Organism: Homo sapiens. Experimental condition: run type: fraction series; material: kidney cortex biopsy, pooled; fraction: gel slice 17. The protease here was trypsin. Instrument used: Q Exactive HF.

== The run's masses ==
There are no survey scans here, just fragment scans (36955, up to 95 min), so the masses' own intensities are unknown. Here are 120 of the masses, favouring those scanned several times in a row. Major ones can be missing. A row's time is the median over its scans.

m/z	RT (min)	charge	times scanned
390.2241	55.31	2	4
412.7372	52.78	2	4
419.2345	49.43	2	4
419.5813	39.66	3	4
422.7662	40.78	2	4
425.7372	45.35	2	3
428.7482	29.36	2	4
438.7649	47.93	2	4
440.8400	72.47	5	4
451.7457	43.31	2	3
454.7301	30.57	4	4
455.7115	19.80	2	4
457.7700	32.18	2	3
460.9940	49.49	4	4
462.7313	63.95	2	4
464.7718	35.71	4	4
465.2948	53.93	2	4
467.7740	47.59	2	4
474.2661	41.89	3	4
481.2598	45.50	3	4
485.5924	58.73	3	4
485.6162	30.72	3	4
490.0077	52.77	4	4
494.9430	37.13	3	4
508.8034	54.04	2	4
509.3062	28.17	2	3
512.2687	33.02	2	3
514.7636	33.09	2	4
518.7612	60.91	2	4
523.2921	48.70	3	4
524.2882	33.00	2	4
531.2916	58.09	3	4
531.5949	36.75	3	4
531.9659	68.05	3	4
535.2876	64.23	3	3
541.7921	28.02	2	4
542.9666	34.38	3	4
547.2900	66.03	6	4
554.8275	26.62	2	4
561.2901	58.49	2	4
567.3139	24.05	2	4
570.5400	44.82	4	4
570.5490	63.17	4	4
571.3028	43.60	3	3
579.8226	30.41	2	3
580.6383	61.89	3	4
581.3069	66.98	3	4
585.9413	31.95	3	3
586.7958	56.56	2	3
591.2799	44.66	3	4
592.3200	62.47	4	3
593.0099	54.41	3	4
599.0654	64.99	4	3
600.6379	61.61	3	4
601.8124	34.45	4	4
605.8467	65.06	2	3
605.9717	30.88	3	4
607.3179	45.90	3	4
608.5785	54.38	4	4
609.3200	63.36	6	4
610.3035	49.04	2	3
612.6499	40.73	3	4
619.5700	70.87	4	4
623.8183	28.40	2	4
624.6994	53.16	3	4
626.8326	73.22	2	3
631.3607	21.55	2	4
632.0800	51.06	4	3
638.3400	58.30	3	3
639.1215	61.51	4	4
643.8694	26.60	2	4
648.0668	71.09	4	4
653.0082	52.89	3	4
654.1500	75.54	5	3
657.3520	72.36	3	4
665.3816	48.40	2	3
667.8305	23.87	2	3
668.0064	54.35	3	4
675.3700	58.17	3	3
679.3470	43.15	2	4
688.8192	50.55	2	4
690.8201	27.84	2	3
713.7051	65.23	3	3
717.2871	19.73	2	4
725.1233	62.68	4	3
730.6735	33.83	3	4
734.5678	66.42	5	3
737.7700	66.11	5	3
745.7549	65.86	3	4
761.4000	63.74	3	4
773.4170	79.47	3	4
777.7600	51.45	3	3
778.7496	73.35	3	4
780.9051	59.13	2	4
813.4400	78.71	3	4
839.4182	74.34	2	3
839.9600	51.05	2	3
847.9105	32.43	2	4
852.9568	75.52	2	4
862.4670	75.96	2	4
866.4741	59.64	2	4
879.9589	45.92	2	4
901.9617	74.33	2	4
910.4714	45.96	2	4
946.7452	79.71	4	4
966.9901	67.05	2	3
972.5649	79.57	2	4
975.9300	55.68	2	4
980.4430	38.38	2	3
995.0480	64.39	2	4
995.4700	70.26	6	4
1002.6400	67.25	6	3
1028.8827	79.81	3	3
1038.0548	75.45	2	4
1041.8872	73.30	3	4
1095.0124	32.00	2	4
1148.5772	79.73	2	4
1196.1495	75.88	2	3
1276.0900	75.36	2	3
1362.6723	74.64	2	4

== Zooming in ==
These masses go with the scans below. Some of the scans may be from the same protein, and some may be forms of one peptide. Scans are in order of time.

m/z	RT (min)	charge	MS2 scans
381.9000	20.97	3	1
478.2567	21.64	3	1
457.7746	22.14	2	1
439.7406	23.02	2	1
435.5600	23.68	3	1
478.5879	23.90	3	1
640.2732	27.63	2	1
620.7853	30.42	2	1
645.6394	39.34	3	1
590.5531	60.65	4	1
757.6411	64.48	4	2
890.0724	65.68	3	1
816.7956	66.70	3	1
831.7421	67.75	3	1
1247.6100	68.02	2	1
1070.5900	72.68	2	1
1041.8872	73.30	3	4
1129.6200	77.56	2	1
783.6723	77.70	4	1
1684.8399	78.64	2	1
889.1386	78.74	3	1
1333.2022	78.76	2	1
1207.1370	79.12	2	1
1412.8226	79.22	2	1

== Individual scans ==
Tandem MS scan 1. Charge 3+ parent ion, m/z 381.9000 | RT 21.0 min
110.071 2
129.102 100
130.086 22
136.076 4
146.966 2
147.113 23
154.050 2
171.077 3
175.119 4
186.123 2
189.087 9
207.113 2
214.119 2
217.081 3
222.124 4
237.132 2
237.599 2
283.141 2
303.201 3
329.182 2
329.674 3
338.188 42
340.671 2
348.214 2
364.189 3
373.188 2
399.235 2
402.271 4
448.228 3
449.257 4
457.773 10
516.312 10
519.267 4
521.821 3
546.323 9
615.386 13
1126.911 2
Assigned peaks:
147.113: y1
303.201: y3
402.271: y4
516.312: y5
615.386: y6
457.773: y9++
521.821: y10++
348.214: y10+++
129.102: y1-H2O
130.086: y1-NH3
449.257: y9-NH3++
399.235: int GNKV
Interpretation: TKGNKVNVGVK
Certainty: 0.99
Alternatives: none in contention
Source protein: Calponin-1 (CNN1, P51911)

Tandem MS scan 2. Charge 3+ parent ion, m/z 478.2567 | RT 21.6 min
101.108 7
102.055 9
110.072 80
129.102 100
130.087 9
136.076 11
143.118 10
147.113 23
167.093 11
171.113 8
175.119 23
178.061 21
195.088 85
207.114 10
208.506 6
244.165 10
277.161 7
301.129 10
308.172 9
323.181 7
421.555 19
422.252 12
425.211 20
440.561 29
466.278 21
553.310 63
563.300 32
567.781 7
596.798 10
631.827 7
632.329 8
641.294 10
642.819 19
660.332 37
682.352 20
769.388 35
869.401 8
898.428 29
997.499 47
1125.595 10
Assigned peaks:
147.113: y1
466.278: y3
553.310: y4
277.161: y4++
682.352: y5
769.388: y6
898.428: y7
997.499: y8
1125.595: y9
563.300: y9++
631.827: y10++
421.555: y10+++
440.561: y11+++
171.113: b2
308.172: b3
129.102: y1-H2O
130.087: y1-NH3
143.118: a2
167.093: int GH-CO
195.088: int GH
323.181: int GHK
422.252: int GHKV
101.108: immonium K
102.055: immonium E
110.072: immonium H
136.076: immonium Y
632.329: y10++ isotope
Interpretation: IGHKVESESYRK
Certainty: 0.99
Alternatives: none in contention
Source protein: Enolase-phosphatase E1 (ENOPH1, Q9UHY7)

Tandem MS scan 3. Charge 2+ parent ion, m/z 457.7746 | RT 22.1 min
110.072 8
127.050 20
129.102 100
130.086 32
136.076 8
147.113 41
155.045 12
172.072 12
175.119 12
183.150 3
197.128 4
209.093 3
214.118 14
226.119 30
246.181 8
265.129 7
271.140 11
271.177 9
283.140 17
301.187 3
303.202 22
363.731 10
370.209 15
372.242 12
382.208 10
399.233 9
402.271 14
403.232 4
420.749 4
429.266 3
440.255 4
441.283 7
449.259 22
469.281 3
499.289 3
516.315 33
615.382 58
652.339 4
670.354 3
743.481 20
Relative to scan 1, the neutral mass is about 229.14 Da lighter. The peaks in common include that scan's y1, y3, y4, y5 and y6.
Assigned peaks:
147.113: y1
246.181: y2
303.202: y3
402.271: y4
516.315: y5
615.382: y6
743.481: y7
372.242: y7++
429.266: y8++
172.072: b2
399.233: b4
129.102: y1-H2O
130.086: y1-NH3
499.289: y5-NH3
363.731: y7-NH3++
420.749: y8-NH3++
155.045: b2-NH3
283.140: b3-NH3
382.208: b4-NH3
652.339: b7-NH3
449.259: parent-NH3++
214.118: int VN
271.140: int NVG
370.209: int VNVG
441.283: int KVNV
Interpretation: GNKVNVGVK
Certainty: 0.99
Alternatives: none in contention
Source protein: Calponin-1 (CNN1, P51911)

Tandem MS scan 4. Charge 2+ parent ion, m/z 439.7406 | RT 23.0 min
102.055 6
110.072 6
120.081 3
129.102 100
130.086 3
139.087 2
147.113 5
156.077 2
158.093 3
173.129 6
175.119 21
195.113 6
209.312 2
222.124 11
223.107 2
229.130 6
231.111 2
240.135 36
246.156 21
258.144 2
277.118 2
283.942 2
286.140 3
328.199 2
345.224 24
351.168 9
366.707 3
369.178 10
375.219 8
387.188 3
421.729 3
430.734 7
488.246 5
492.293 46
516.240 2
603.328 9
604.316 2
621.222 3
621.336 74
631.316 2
Assigned peaks:
175.119: y1
246.156: y2
345.224: y3
492.293: y4
621.336: y5
375.219: y6++
258.144: b2
387.188: b3
158.093: y1-NH3
229.130: y2-NH3
328.199: y3-NH3
603.328: y5-H2O
366.707: y6-NH3++
240.135: b2-H2O
369.178: b3-H2O
516.240: b4-H2O
102.055: a1
430.734: parent-H2O++
277.118: int EF
120.081: immonium F
Interpretation: EKEFVAR
Certainty: 0.99
Alternatives: none in contention
Source protein: Syntaxin-7 (STX7, O15400)

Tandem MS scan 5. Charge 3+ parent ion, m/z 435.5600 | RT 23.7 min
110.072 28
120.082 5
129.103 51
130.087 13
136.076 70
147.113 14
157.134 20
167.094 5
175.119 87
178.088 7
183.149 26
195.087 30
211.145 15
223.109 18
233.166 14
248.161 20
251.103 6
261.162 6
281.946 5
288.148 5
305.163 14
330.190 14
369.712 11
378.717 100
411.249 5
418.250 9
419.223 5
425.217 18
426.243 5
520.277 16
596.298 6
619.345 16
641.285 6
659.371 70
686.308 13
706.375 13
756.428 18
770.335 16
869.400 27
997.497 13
Compared with scan 2, this peptide measures about 128.09 Da lighter. Moved by the same mass: scan 2's y4 to 425.217 (y3 here), y6 to 641.285 (y5 here), y7 to 770.335 (y6 here), y8 to 869.400 (y7 here), y9 to 997.497 (y8 here).
Assigned peaks:
175.119: y1
425.217: y3
641.285: y5
770.335: y6
869.400: y7
997.497: y8
596.298: y10++
418.250: b4-H2O
110.072: immonium H
136.076: immonium Y
Interpretation: IGHKVESESYR
Certainty: 0.99
Alternatives: none in contention
Source protein: Enolase-phosphatase E1 (ENOPH1, Q9UHY7)

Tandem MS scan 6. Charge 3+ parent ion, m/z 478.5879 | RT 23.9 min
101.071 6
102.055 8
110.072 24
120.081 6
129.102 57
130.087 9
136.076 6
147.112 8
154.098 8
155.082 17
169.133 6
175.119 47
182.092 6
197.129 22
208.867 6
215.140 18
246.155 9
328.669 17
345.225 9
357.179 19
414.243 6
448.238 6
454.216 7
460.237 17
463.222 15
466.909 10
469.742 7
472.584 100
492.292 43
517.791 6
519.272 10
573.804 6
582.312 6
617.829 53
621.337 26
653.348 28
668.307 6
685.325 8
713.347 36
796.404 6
Compared with scan 4, the neutral mass is about 555.28 Da heavier. Shared peaks include scan 4's y1, y2, y3, y4 and y5.
Assigned peaks:
175.119: y1
246.155: y2
345.225: y3
492.292: y4
621.337: y5
517.791: y8++
582.312: y9++
617.829: y10++
653.348: y11++
685.325: b6
573.804: y9-NH3++
182.092: b2-H2O
668.307: b6-NH3
463.222: b8-NH3++
101.071: a1
472.584: parent-H2O+++
414.243: int REK
102.055: immonium E
120.081: immonium F
Interpretation: QAAEREKEFVAR
Certainty: 0.99
Alternatives: none in contention
Source protein: Syntaxin-7 (STX7, O15400)

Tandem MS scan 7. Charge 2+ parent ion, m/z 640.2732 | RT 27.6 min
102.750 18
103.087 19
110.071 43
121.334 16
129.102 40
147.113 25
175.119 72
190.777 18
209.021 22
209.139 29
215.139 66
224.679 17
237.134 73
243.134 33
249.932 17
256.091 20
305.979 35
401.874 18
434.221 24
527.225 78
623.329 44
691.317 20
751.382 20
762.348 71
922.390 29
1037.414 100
Assigned peaks: no ion series assigned
Interpretation: not identified

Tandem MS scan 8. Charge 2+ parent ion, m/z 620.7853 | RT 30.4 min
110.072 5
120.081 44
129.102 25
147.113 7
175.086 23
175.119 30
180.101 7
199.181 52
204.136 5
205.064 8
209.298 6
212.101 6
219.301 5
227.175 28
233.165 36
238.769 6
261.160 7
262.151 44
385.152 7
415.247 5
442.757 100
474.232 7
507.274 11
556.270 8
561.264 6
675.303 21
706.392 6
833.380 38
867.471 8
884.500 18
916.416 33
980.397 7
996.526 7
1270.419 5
Assigned peaks:
175.119: y1
262.151: y2
474.232: y4
561.264: y5
675.303: y6
833.380: y8
261.160: b2
916.416: y9-CH4SO
233.165: a2
120.081: immonium F
Interpretation: FLM(ox)GTNSPDSR
Certainty: 0.99
Alternatives: none in contention
Source protein: Inactive C-alpha-formylglycine-generating enzyme 2 (SUMF2, Q8NBJ7)

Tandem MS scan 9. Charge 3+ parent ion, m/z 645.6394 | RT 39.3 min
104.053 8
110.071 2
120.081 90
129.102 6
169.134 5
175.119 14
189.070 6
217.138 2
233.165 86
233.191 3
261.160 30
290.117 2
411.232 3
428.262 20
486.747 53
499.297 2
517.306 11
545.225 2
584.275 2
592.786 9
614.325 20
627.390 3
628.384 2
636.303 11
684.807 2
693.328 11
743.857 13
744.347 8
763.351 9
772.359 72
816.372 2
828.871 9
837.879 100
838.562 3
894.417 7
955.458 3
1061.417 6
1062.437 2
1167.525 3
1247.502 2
Assigned peaks: no ion series assigned
Interpretation: no reliable match

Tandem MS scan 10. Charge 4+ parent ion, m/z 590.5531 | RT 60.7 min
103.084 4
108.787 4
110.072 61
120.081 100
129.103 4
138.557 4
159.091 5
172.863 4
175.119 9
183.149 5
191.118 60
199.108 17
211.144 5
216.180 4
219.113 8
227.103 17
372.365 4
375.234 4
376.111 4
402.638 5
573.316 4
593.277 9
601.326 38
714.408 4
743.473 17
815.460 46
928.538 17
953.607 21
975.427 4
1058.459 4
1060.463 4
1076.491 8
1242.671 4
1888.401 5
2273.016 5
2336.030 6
Assigned peaks:
175.119: y1
375.234: y3
601.326: y5
714.408: y6
815.460: y7
928.538: y8
219.113: b2
191.118: a2
183.149: int IP-CO
199.108: int PE-CO
211.144: int IP
227.103: int PE
110.072: immonium H
120.081: immonium F
159.091: immonium W
Interpretation: AFSMDDRIAWTHITIPESLR
Certainty: 0.90
Alternatives: none in contention
Source protein: Toll-interacting protein (TOLLIP, Q9H0E2)

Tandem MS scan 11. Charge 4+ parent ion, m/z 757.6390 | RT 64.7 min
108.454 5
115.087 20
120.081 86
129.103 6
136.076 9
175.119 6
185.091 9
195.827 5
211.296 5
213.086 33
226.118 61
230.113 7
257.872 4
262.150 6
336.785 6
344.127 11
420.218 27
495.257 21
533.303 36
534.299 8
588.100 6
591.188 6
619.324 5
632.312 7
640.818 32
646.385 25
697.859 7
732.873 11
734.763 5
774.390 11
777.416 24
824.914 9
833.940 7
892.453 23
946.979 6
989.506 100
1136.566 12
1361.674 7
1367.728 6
Assigned peaks:
175.119: y1
262.150: y2
420.218: y4
533.303: y5
646.385: y6
777.416: y7
892.453: y8
989.506: y9
495.257: y9++
1136.566: y10
1361.674: y12
640.818: b12++
732.873: b14++
833.940: b16++
632.312: b12-NH3++
774.390: b15-H2O++
824.914: b16-H2O++
185.091: int PD-CO
213.086: int PD
226.118: int PQ
230.113: int TQ
344.127: int PDM
120.081: immonium F
Interpretation: GTLKGHN(deam)GWVTQIATTPQFPDMILSASR
Certainty: 0.85
Alternatives: GTLKGHNGWVTQ(deam)IATTPQFPDMILSASR [0.05]
Source protein: Small ribosomal subunit protein RACK1 (RACK1, P63244)

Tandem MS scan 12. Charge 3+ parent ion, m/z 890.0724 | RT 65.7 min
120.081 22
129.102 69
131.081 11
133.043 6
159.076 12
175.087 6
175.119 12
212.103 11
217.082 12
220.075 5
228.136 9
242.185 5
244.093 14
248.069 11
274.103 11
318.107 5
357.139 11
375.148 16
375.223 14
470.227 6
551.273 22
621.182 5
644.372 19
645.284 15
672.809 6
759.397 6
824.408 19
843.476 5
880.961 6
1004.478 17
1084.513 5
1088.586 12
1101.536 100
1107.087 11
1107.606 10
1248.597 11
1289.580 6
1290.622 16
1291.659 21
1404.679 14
Assigned peaks:
175.119: y1
644.372: y5
759.397: y6
1004.478: y8
1101.536: y9
551.273: y9++
1248.597: y10
248.069: b2
621.182: b5
645.284: b11++
1084.513: y9-NH3
133.043: a1
220.075: a2
212.103: int PN
217.082: int SE
242.185: int LK
244.093: int QD
120.081: immonium F
Interpretation: C(cam)SEEDLKAIQDMFPNMDQEVIR
Certainty: 0.90
Alternatives: none in contention
Source protein: Toll-interacting protein (TOLLIP, Q9H0E2)

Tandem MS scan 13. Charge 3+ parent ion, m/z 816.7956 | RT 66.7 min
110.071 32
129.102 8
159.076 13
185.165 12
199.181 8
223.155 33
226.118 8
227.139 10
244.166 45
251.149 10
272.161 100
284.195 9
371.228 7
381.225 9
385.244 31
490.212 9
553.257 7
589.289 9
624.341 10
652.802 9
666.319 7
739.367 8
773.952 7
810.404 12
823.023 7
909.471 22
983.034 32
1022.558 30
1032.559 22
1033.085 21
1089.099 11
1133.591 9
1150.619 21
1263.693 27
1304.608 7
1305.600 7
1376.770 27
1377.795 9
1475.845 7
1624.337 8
Assigned peaks:
244.166: y2
381.225: y3
624.341: y5
739.367: y6
810.404: y7
909.471: y8
1022.558: y9
1150.619: y10
1263.693: y11
1376.770: y12
1475.845: y13
773.952: y14++
983.034: y18++
1032.559: y19++
1089.099: y20++
159.076: b2
272.161: b3
385.244: b4
129.102: y1-H2O
227.139: y2-NH3
1133.591: y10-NH3
284.195: int GII
110.071: immonium H
Interpretation: TGIIVTTSEAVLLQLVADKDHPK
Certainty: 0.99
Alternatives: none in contention
Source protein: Isochorismatase domain-containing protein 1 (ISOC1, Q96CN7)

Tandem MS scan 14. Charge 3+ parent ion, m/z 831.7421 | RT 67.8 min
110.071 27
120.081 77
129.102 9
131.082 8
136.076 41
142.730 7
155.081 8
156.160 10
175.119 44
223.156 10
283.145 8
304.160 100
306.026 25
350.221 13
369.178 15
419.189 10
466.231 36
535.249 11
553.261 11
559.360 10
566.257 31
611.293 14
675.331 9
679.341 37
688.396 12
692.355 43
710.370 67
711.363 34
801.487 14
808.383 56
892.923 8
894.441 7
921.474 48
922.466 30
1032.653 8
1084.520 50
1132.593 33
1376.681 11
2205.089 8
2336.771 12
Assigned peaks:
175.119: y1
304.160: y2
419.189: y3
566.257: y4
679.341: y5
808.383: y6
921.474: y7
1084.520: y8
350.221: b3
611.293: b5
710.370: b6
692.355: b6-H2O
155.081: int PG
369.178: int PGVD
466.231: int PPGVD
553.261: int PPGVDS
110.071: immonium H
120.081: immonium F
136.076: immonium Y
Interpretation: VIHC(cam)TVPPGVDSFYLEIFDER
Certainty: 0.99
Alternatives: none in contention
Source protein: Toll-interacting protein (TOLLIP, Q9H0E2)

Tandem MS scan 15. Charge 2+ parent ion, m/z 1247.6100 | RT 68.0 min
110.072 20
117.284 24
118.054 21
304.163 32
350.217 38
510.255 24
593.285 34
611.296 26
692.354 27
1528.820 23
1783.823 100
Assigned peaks:
304.163: y2
1783.823: y15
350.217: b3
510.255: b4
611.296: b5
593.285: b5-H2O
692.354: b6-H2O
110.072: immonium H
Interpretation: VIHC(cam)TVPPGVDSFYLEIFDER with an M+1 precursor
Certainty: 0.90
Alternatives: none in contention
Source protein: Toll-interacting protein (TOLLIP, Q9H0E2)

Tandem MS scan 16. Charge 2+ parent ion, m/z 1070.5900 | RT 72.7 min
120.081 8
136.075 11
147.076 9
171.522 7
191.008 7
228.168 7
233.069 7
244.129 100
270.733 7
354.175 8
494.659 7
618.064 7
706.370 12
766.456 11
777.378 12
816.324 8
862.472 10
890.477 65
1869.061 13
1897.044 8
Assigned peaks:
147.076: y1
244.129: y2
777.378: b6
890.477: b7
1897.044: b17
706.370: b13-H2O++
862.472: a7
1869.061: a17
354.175: int PAGQ
136.075: immonium Y
Interpretation: (ac)-SRNITYLPAGQSVLLQLPQ
Certainty: 0.40
Alternatives: none in contention
Source protein: Prohibitin 1 (PHB1, P35232), if the peptide is right

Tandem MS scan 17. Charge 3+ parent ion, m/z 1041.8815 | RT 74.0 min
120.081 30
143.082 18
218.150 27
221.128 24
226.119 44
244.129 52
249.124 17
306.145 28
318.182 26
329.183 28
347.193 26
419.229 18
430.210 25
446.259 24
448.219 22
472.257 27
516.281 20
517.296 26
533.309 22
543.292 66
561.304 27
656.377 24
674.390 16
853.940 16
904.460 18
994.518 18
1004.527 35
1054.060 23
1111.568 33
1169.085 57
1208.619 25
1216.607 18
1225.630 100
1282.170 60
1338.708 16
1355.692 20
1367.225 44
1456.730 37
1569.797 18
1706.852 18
Assigned peaks:
218.150: y2
347.193: y3
446.259: y4
517.296: y5
1208.619: y11
1355.692: y12
1456.730: y13
1569.797: y14
1706.852: y15
853.940: y15++
904.460: y16++
1004.527: y18++
1054.060: y19++
1111.568: y20++
1169.085: y21++
1225.630: y22++
1282.170: y23++
1338.708: y24++
1367.225: y25++
994.518: y27+++
143.082: b2
244.129: b3
448.219: b5
561.304: b6
674.390: b7
329.183: y3-H2O
1216.607: y22-H2O++
226.119: b3-H2O
430.210: b5-H2O
543.292: b6-H2O
656.377: b7-H2O
533.309: a6
221.128: int TF-CO
249.124: int TF
306.145: int TFG
318.182: int FGL
419.229: int TFGL
120.081: immonium F
Interpretation: AATFGLILDDVSLTHLTFGKEFTEAVEAK
Certainty: 0.99
Alternatives: none in contention
Source protein: Prohibitin 1 (PHB1, P35232)

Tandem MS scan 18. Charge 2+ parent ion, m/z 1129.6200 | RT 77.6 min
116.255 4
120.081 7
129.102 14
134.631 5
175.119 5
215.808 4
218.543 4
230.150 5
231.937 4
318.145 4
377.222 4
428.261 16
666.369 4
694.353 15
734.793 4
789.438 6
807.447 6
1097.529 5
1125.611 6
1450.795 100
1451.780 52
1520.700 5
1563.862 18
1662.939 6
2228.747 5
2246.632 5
Assigned peaks:
175.119: y1
428.261: y4
1125.611: y11
1450.795: y14
1563.862: y15
1662.939: y16
230.150: b2
377.222: b3
694.353: b6
807.447: b7
789.438: b7-H2O
120.081: immonium F
Interpretation: TKFSMVLPEVEAALAEIPGVR with an M+1 precursor
Certainty: 0.90
Alternatives: none in contention
Source protein: Isochorismatase domain-containing protein 1 (ISOC1, Q96CN7)

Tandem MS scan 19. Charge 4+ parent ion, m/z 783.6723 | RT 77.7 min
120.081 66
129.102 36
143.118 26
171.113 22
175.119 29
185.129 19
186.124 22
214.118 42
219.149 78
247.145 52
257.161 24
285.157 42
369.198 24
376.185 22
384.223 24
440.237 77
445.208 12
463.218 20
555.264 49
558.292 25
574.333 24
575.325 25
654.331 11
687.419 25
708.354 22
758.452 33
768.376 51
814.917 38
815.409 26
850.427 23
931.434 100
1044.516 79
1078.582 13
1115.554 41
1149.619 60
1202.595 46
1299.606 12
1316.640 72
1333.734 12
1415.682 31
Assigned peaks:
175.119: y1
369.198: y3
440.237: y4
555.264: y5
654.331: y6
768.376: y7
931.434: y8
1044.516: y9
1115.554: y10
558.292: y10++
1202.595: y11
1316.640: y12
1415.682: y13
708.354: y13++
814.917: y16++
850.427: y17++
247.145: b2
376.185: b3
463.218: b4
1078.582: b10
1149.619: b11
575.325: b11++
1333.734: b13
1299.606: y12-NH3
445.208: b4-H2O
219.149: a2
143.118: int IG-CO
171.113: int IG
185.129: int LA
186.124: int GK
214.118: int VN
285.157: int VAGG
120.081: immonium F
Interpretation: VFESIGKFGLALAVAGGVVNSALYNVDAGHR
Certainty: 0.99
Alternatives: none in contention
Source protein: Prohibitin 1 (PHB1, P35232)

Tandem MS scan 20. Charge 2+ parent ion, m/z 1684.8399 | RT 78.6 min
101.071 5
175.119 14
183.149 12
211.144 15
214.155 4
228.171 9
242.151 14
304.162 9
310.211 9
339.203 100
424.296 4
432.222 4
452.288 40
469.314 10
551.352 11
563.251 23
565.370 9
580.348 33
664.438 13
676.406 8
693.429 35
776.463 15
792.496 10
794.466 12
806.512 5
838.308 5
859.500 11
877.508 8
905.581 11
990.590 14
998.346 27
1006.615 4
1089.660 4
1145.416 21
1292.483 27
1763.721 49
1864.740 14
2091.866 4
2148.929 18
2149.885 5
Assigned peaks:
175.119: y1
304.162: y2
432.222: y3
563.251: y4
838.308: y6
998.346: y7
1145.416: y8
1292.483: y9
1763.721: y14
1864.740: y15
2091.866: y17
2148.929: y18
310.211: b3
551.352: b5
664.438: b6
792.496: b7
905.581: b8
1006.615: b9
1089.660: b10-H2O
183.149: int PL-CO
211.144: int PL
214.155: int LQ-CO
242.151: int LQ
339.203: int PLQ
452.288: int PLQI
580.348: int PLQIQ
693.429: int PLQIQL
101.071: immonium Q
Interpretation: LVPLQIQLTTLGNLTPSSTVFFC(cam)C(cam)DMQER
Certainty: 0.98
Alternatives: none in contention
Source protein: Isochorismatase domain-containing protein 1 (ISOC1, Q96CN7)

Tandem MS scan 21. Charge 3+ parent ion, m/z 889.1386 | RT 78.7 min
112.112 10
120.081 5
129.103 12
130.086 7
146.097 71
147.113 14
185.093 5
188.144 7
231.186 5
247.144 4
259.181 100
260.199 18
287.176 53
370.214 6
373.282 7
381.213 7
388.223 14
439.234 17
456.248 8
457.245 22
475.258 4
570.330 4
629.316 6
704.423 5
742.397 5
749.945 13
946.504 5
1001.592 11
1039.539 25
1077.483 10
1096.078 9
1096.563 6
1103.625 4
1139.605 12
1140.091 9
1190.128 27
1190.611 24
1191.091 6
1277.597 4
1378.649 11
Assigned peaks:
147.113: y1
260.199: y2
373.282: y3
704.423: y6
1001.592: y9
749.945: y13++
946.504: y16++
1039.539: y18++
1096.078: y19++
1139.605: y20++
1190.128: y21++
287.176: b2
388.223: b3
475.258: b4
129.103: y1-H2O
130.086: y1-NH3
370.214: b3-H2O
457.245: b4-H2O
570.330: b5-H2O
112.112: a1
259.181: a2
185.093: int PS
629.316: int PSITTE
120.081: immonium F
Interpretation: (+26)-IFTSIGEDYDERVLPSITTEILK
Certainty: 0.85
Alternatives: none in contention
Source protein: Prohibitin 1 (PHB1, P35232)

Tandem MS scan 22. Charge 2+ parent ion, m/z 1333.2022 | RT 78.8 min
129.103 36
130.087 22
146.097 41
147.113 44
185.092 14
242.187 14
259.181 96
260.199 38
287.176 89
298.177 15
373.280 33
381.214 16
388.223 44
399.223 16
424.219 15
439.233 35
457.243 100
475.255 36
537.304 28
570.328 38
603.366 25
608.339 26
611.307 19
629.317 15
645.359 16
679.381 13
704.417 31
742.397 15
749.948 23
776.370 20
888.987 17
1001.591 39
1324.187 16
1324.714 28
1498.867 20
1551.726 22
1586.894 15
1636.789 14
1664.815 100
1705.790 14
The same neutral mass as scan 21, in a different charge state and at about the same time. Shared peaks include scan 21's b3, b4, y1, y2, y3, y6, y9 and y13++.
Assigned peaks:
147.113: y1
260.199: y2
373.280: y3
603.366: y5
704.417: y6
1001.591: y9
1498.867: y13
749.948: y13++
888.987: y15++
287.176: b2
388.223: b3
475.255: b4
645.359: b6
1551.726: b13
776.370: b13++
1664.815: b14
129.103: y1-H2O
130.087: y1-NH3
242.187: y2-H2O
457.243: b4-H2O
570.328: b5-H2O
259.181: a2
1324.187: parent-H2O++
185.092: int PS
298.177: int LPS
399.223: int PSIT
629.317: int PSITTE
Interpretation: (+26)-IFTSIGEDYDERVLPSITTEILK
Certainty: 0.90
Alternatives: none in contention
Source protein: Prohibitin 1 (PHB1, P35232)

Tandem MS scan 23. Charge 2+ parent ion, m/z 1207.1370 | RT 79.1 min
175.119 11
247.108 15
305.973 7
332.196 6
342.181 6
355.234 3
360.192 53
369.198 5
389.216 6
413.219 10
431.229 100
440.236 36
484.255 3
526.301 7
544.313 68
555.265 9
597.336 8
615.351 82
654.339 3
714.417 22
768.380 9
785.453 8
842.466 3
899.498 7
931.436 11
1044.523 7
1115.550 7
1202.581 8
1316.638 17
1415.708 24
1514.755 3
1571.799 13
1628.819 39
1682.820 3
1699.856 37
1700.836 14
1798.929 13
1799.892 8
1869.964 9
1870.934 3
Against scan 19, the neutral mass is about 718.40 Da lighter. The peaks in common include scan 19's y6, y7, y8, y9, y10, y11, y12 and y13. Shifted by that mass: that scan's b11 to 431.229 (b4 here).
Assigned peaks:
175.119: y1
369.198: y3
440.236: y4
555.265: y5
654.339: y6
768.380: y7
931.436: y8
1044.523: y9
1115.550: y10
1202.581: y11
1316.638: y12
1415.708: y13
1514.755: y14
1571.799: y15
1628.819: y16
1699.856: y17
1798.929: y18
1869.964: y19
247.108: b2
360.192: b3
431.229: b4
544.313: b5
615.351: b6
714.417: b7
785.453: b8
842.466: b9
899.498: b10
1682.820: y17-NH3
342.181: b3-H2O
413.219: b4-H2O
526.301: b5-H2O
597.336: b6-H2O
332.196: a3
355.234: int GLAL
Interpretation: (ac)-FGLALAVAGGVVNSALYNVDAGHR
Certainty: 0.90
Alternatives: none in contention
Source protein: Prohibitin 1 (PHB1, P35232)

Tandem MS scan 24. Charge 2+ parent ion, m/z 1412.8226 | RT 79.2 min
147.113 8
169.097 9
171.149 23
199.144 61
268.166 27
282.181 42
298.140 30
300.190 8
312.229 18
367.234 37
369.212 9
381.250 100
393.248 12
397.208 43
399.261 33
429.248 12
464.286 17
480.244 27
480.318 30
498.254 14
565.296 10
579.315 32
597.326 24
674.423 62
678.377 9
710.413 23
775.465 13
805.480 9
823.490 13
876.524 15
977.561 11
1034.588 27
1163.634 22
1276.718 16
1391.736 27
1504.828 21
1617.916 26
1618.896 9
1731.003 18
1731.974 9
Assigned peaks:
147.113: y1
393.248: y3
464.286: y4
674.423: y6
775.465: y7
876.524: y8
977.561: y9
1034.588: y10
1163.634: y11
1276.718: y12
1391.736: y13
1504.828: y14
1617.916: y15
1731.003: y16
199.144: b2
312.229: b3
399.261: b4
381.250: b4-H2O
480.318: b5-H2O
171.149: a2
169.097: int PA
268.166: int VPA
282.181: int PIA
298.140: int PAE
300.190: int VLS
397.208: int VPAE
429.248: int PIAF
498.254: int PAEVT
597.326: int PAEVTV
Interpretation: VVLSVPAEVTVILLDIEGTTTPIAFVK
Certainty: 0.99
Alternatives: none in contention
Source protein: Enolase-phosphatase E1 (ENOPH1, Q9UHY7)

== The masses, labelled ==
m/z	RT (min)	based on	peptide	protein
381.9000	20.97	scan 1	TKGNKVNVGVK	CNN1
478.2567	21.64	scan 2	IGHKVESESYRK	ENOPH1
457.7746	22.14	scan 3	GNKVNVGVK	CNN1
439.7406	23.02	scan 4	EKEFVAR	STX7
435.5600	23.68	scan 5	IGHKVESESYR	ENOPH1
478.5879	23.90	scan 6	QAAEREKEFVAR	STX7
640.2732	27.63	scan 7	not assigned	-
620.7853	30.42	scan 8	FLM(ox)GTNSPDSR	SUMF2
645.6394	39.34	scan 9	not assigned	-
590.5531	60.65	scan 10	AFSMDDRIAWTHITIPESLR	TOLLIP
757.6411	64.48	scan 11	GTLKGHN(deam)GWVTQIATTPQFPDMILSASR (site uncertain)	RACK1
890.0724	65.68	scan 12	C(cam)SEEDLKAIQDMFPNMDQEVIR	TOLLIP
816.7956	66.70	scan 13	TGIIVTTSEAVLLQLVADKDHPK	ISOC1
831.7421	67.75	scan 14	VIHC(cam)TVPPGVDSFYLEIFDER	TOLLIP
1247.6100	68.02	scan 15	VIHC(cam)TVPPGVDSFYLEIFDER with an M+1 precursor	TOLLIP
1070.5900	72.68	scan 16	(ac)-SRNITYLPAGQSVLLQLPQ (only a guess)	PHB1, if the peptide is right
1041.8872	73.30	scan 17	AATFGLILDDVSLTHLTFGKEFTEAVEAK	PHB1
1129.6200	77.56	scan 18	TKFSMVLPEVEAALAEIPGVR with an M+1 precursor	ISOC1
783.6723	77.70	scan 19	VFESIGKFGLALAVAGGVVNSALYNVDAGHR	PHB1
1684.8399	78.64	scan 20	LVPLQIQLTTLGNLTPSSTVFFC(cam)C(cam)DMQER	ISOC1
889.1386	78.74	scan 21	(+26)-IFTSIGEDYDERVLPSITTEILK	PHB1
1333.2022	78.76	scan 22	(+26)-IFTSIGEDYDERVLPSITTEILK	PHB1
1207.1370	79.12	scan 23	(ac)-FGLALAVAGGVVNSALYNVDAGHR	PHB1
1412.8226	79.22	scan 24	VVLSVPAEVTVILLDIEGTTTPIAFVK	ENOPH1

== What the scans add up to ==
- Scans 1 and 3: 2 peptides of Calponin-1 (CNN1, P51911). These scans cover residues 133-143 of its 297 residues.
- Scans 2, 5 and 24: 3 peptides of Enolase-phosphatase E1 (ENOPH1, Q9UHY7). These scans cover residues 2-28 and 184-195 of its 261 residues.
- Scans 4 and 6: 2 peptides of Syntaxin-7 (STX7, O15400). These scans cover residues 110-121 of its 261 residues.
- Scans 10, 12, 14 and 15: 3 peptides of Toll-interacting protein (TOLLIP, Q9H0E2). These scans cover residues 103-143 and 229-250 of its 274 residues.
- Scans 13, 18 and 20: 3 peptides of Isochorismatase domain-containing protein 1 (ISOC1, Q96CN7). These scans cover residues 97-125, 183-203 and 255-277 of its 298 residues.
- Scans 17, 19, 21, 22 and 23: 4 peptides of Prohibitin 1 (PHB1, P35232). These scans cover residues 5-35, 106-128 and 158-186 of its 272 residues. Scan 16 may belong here too.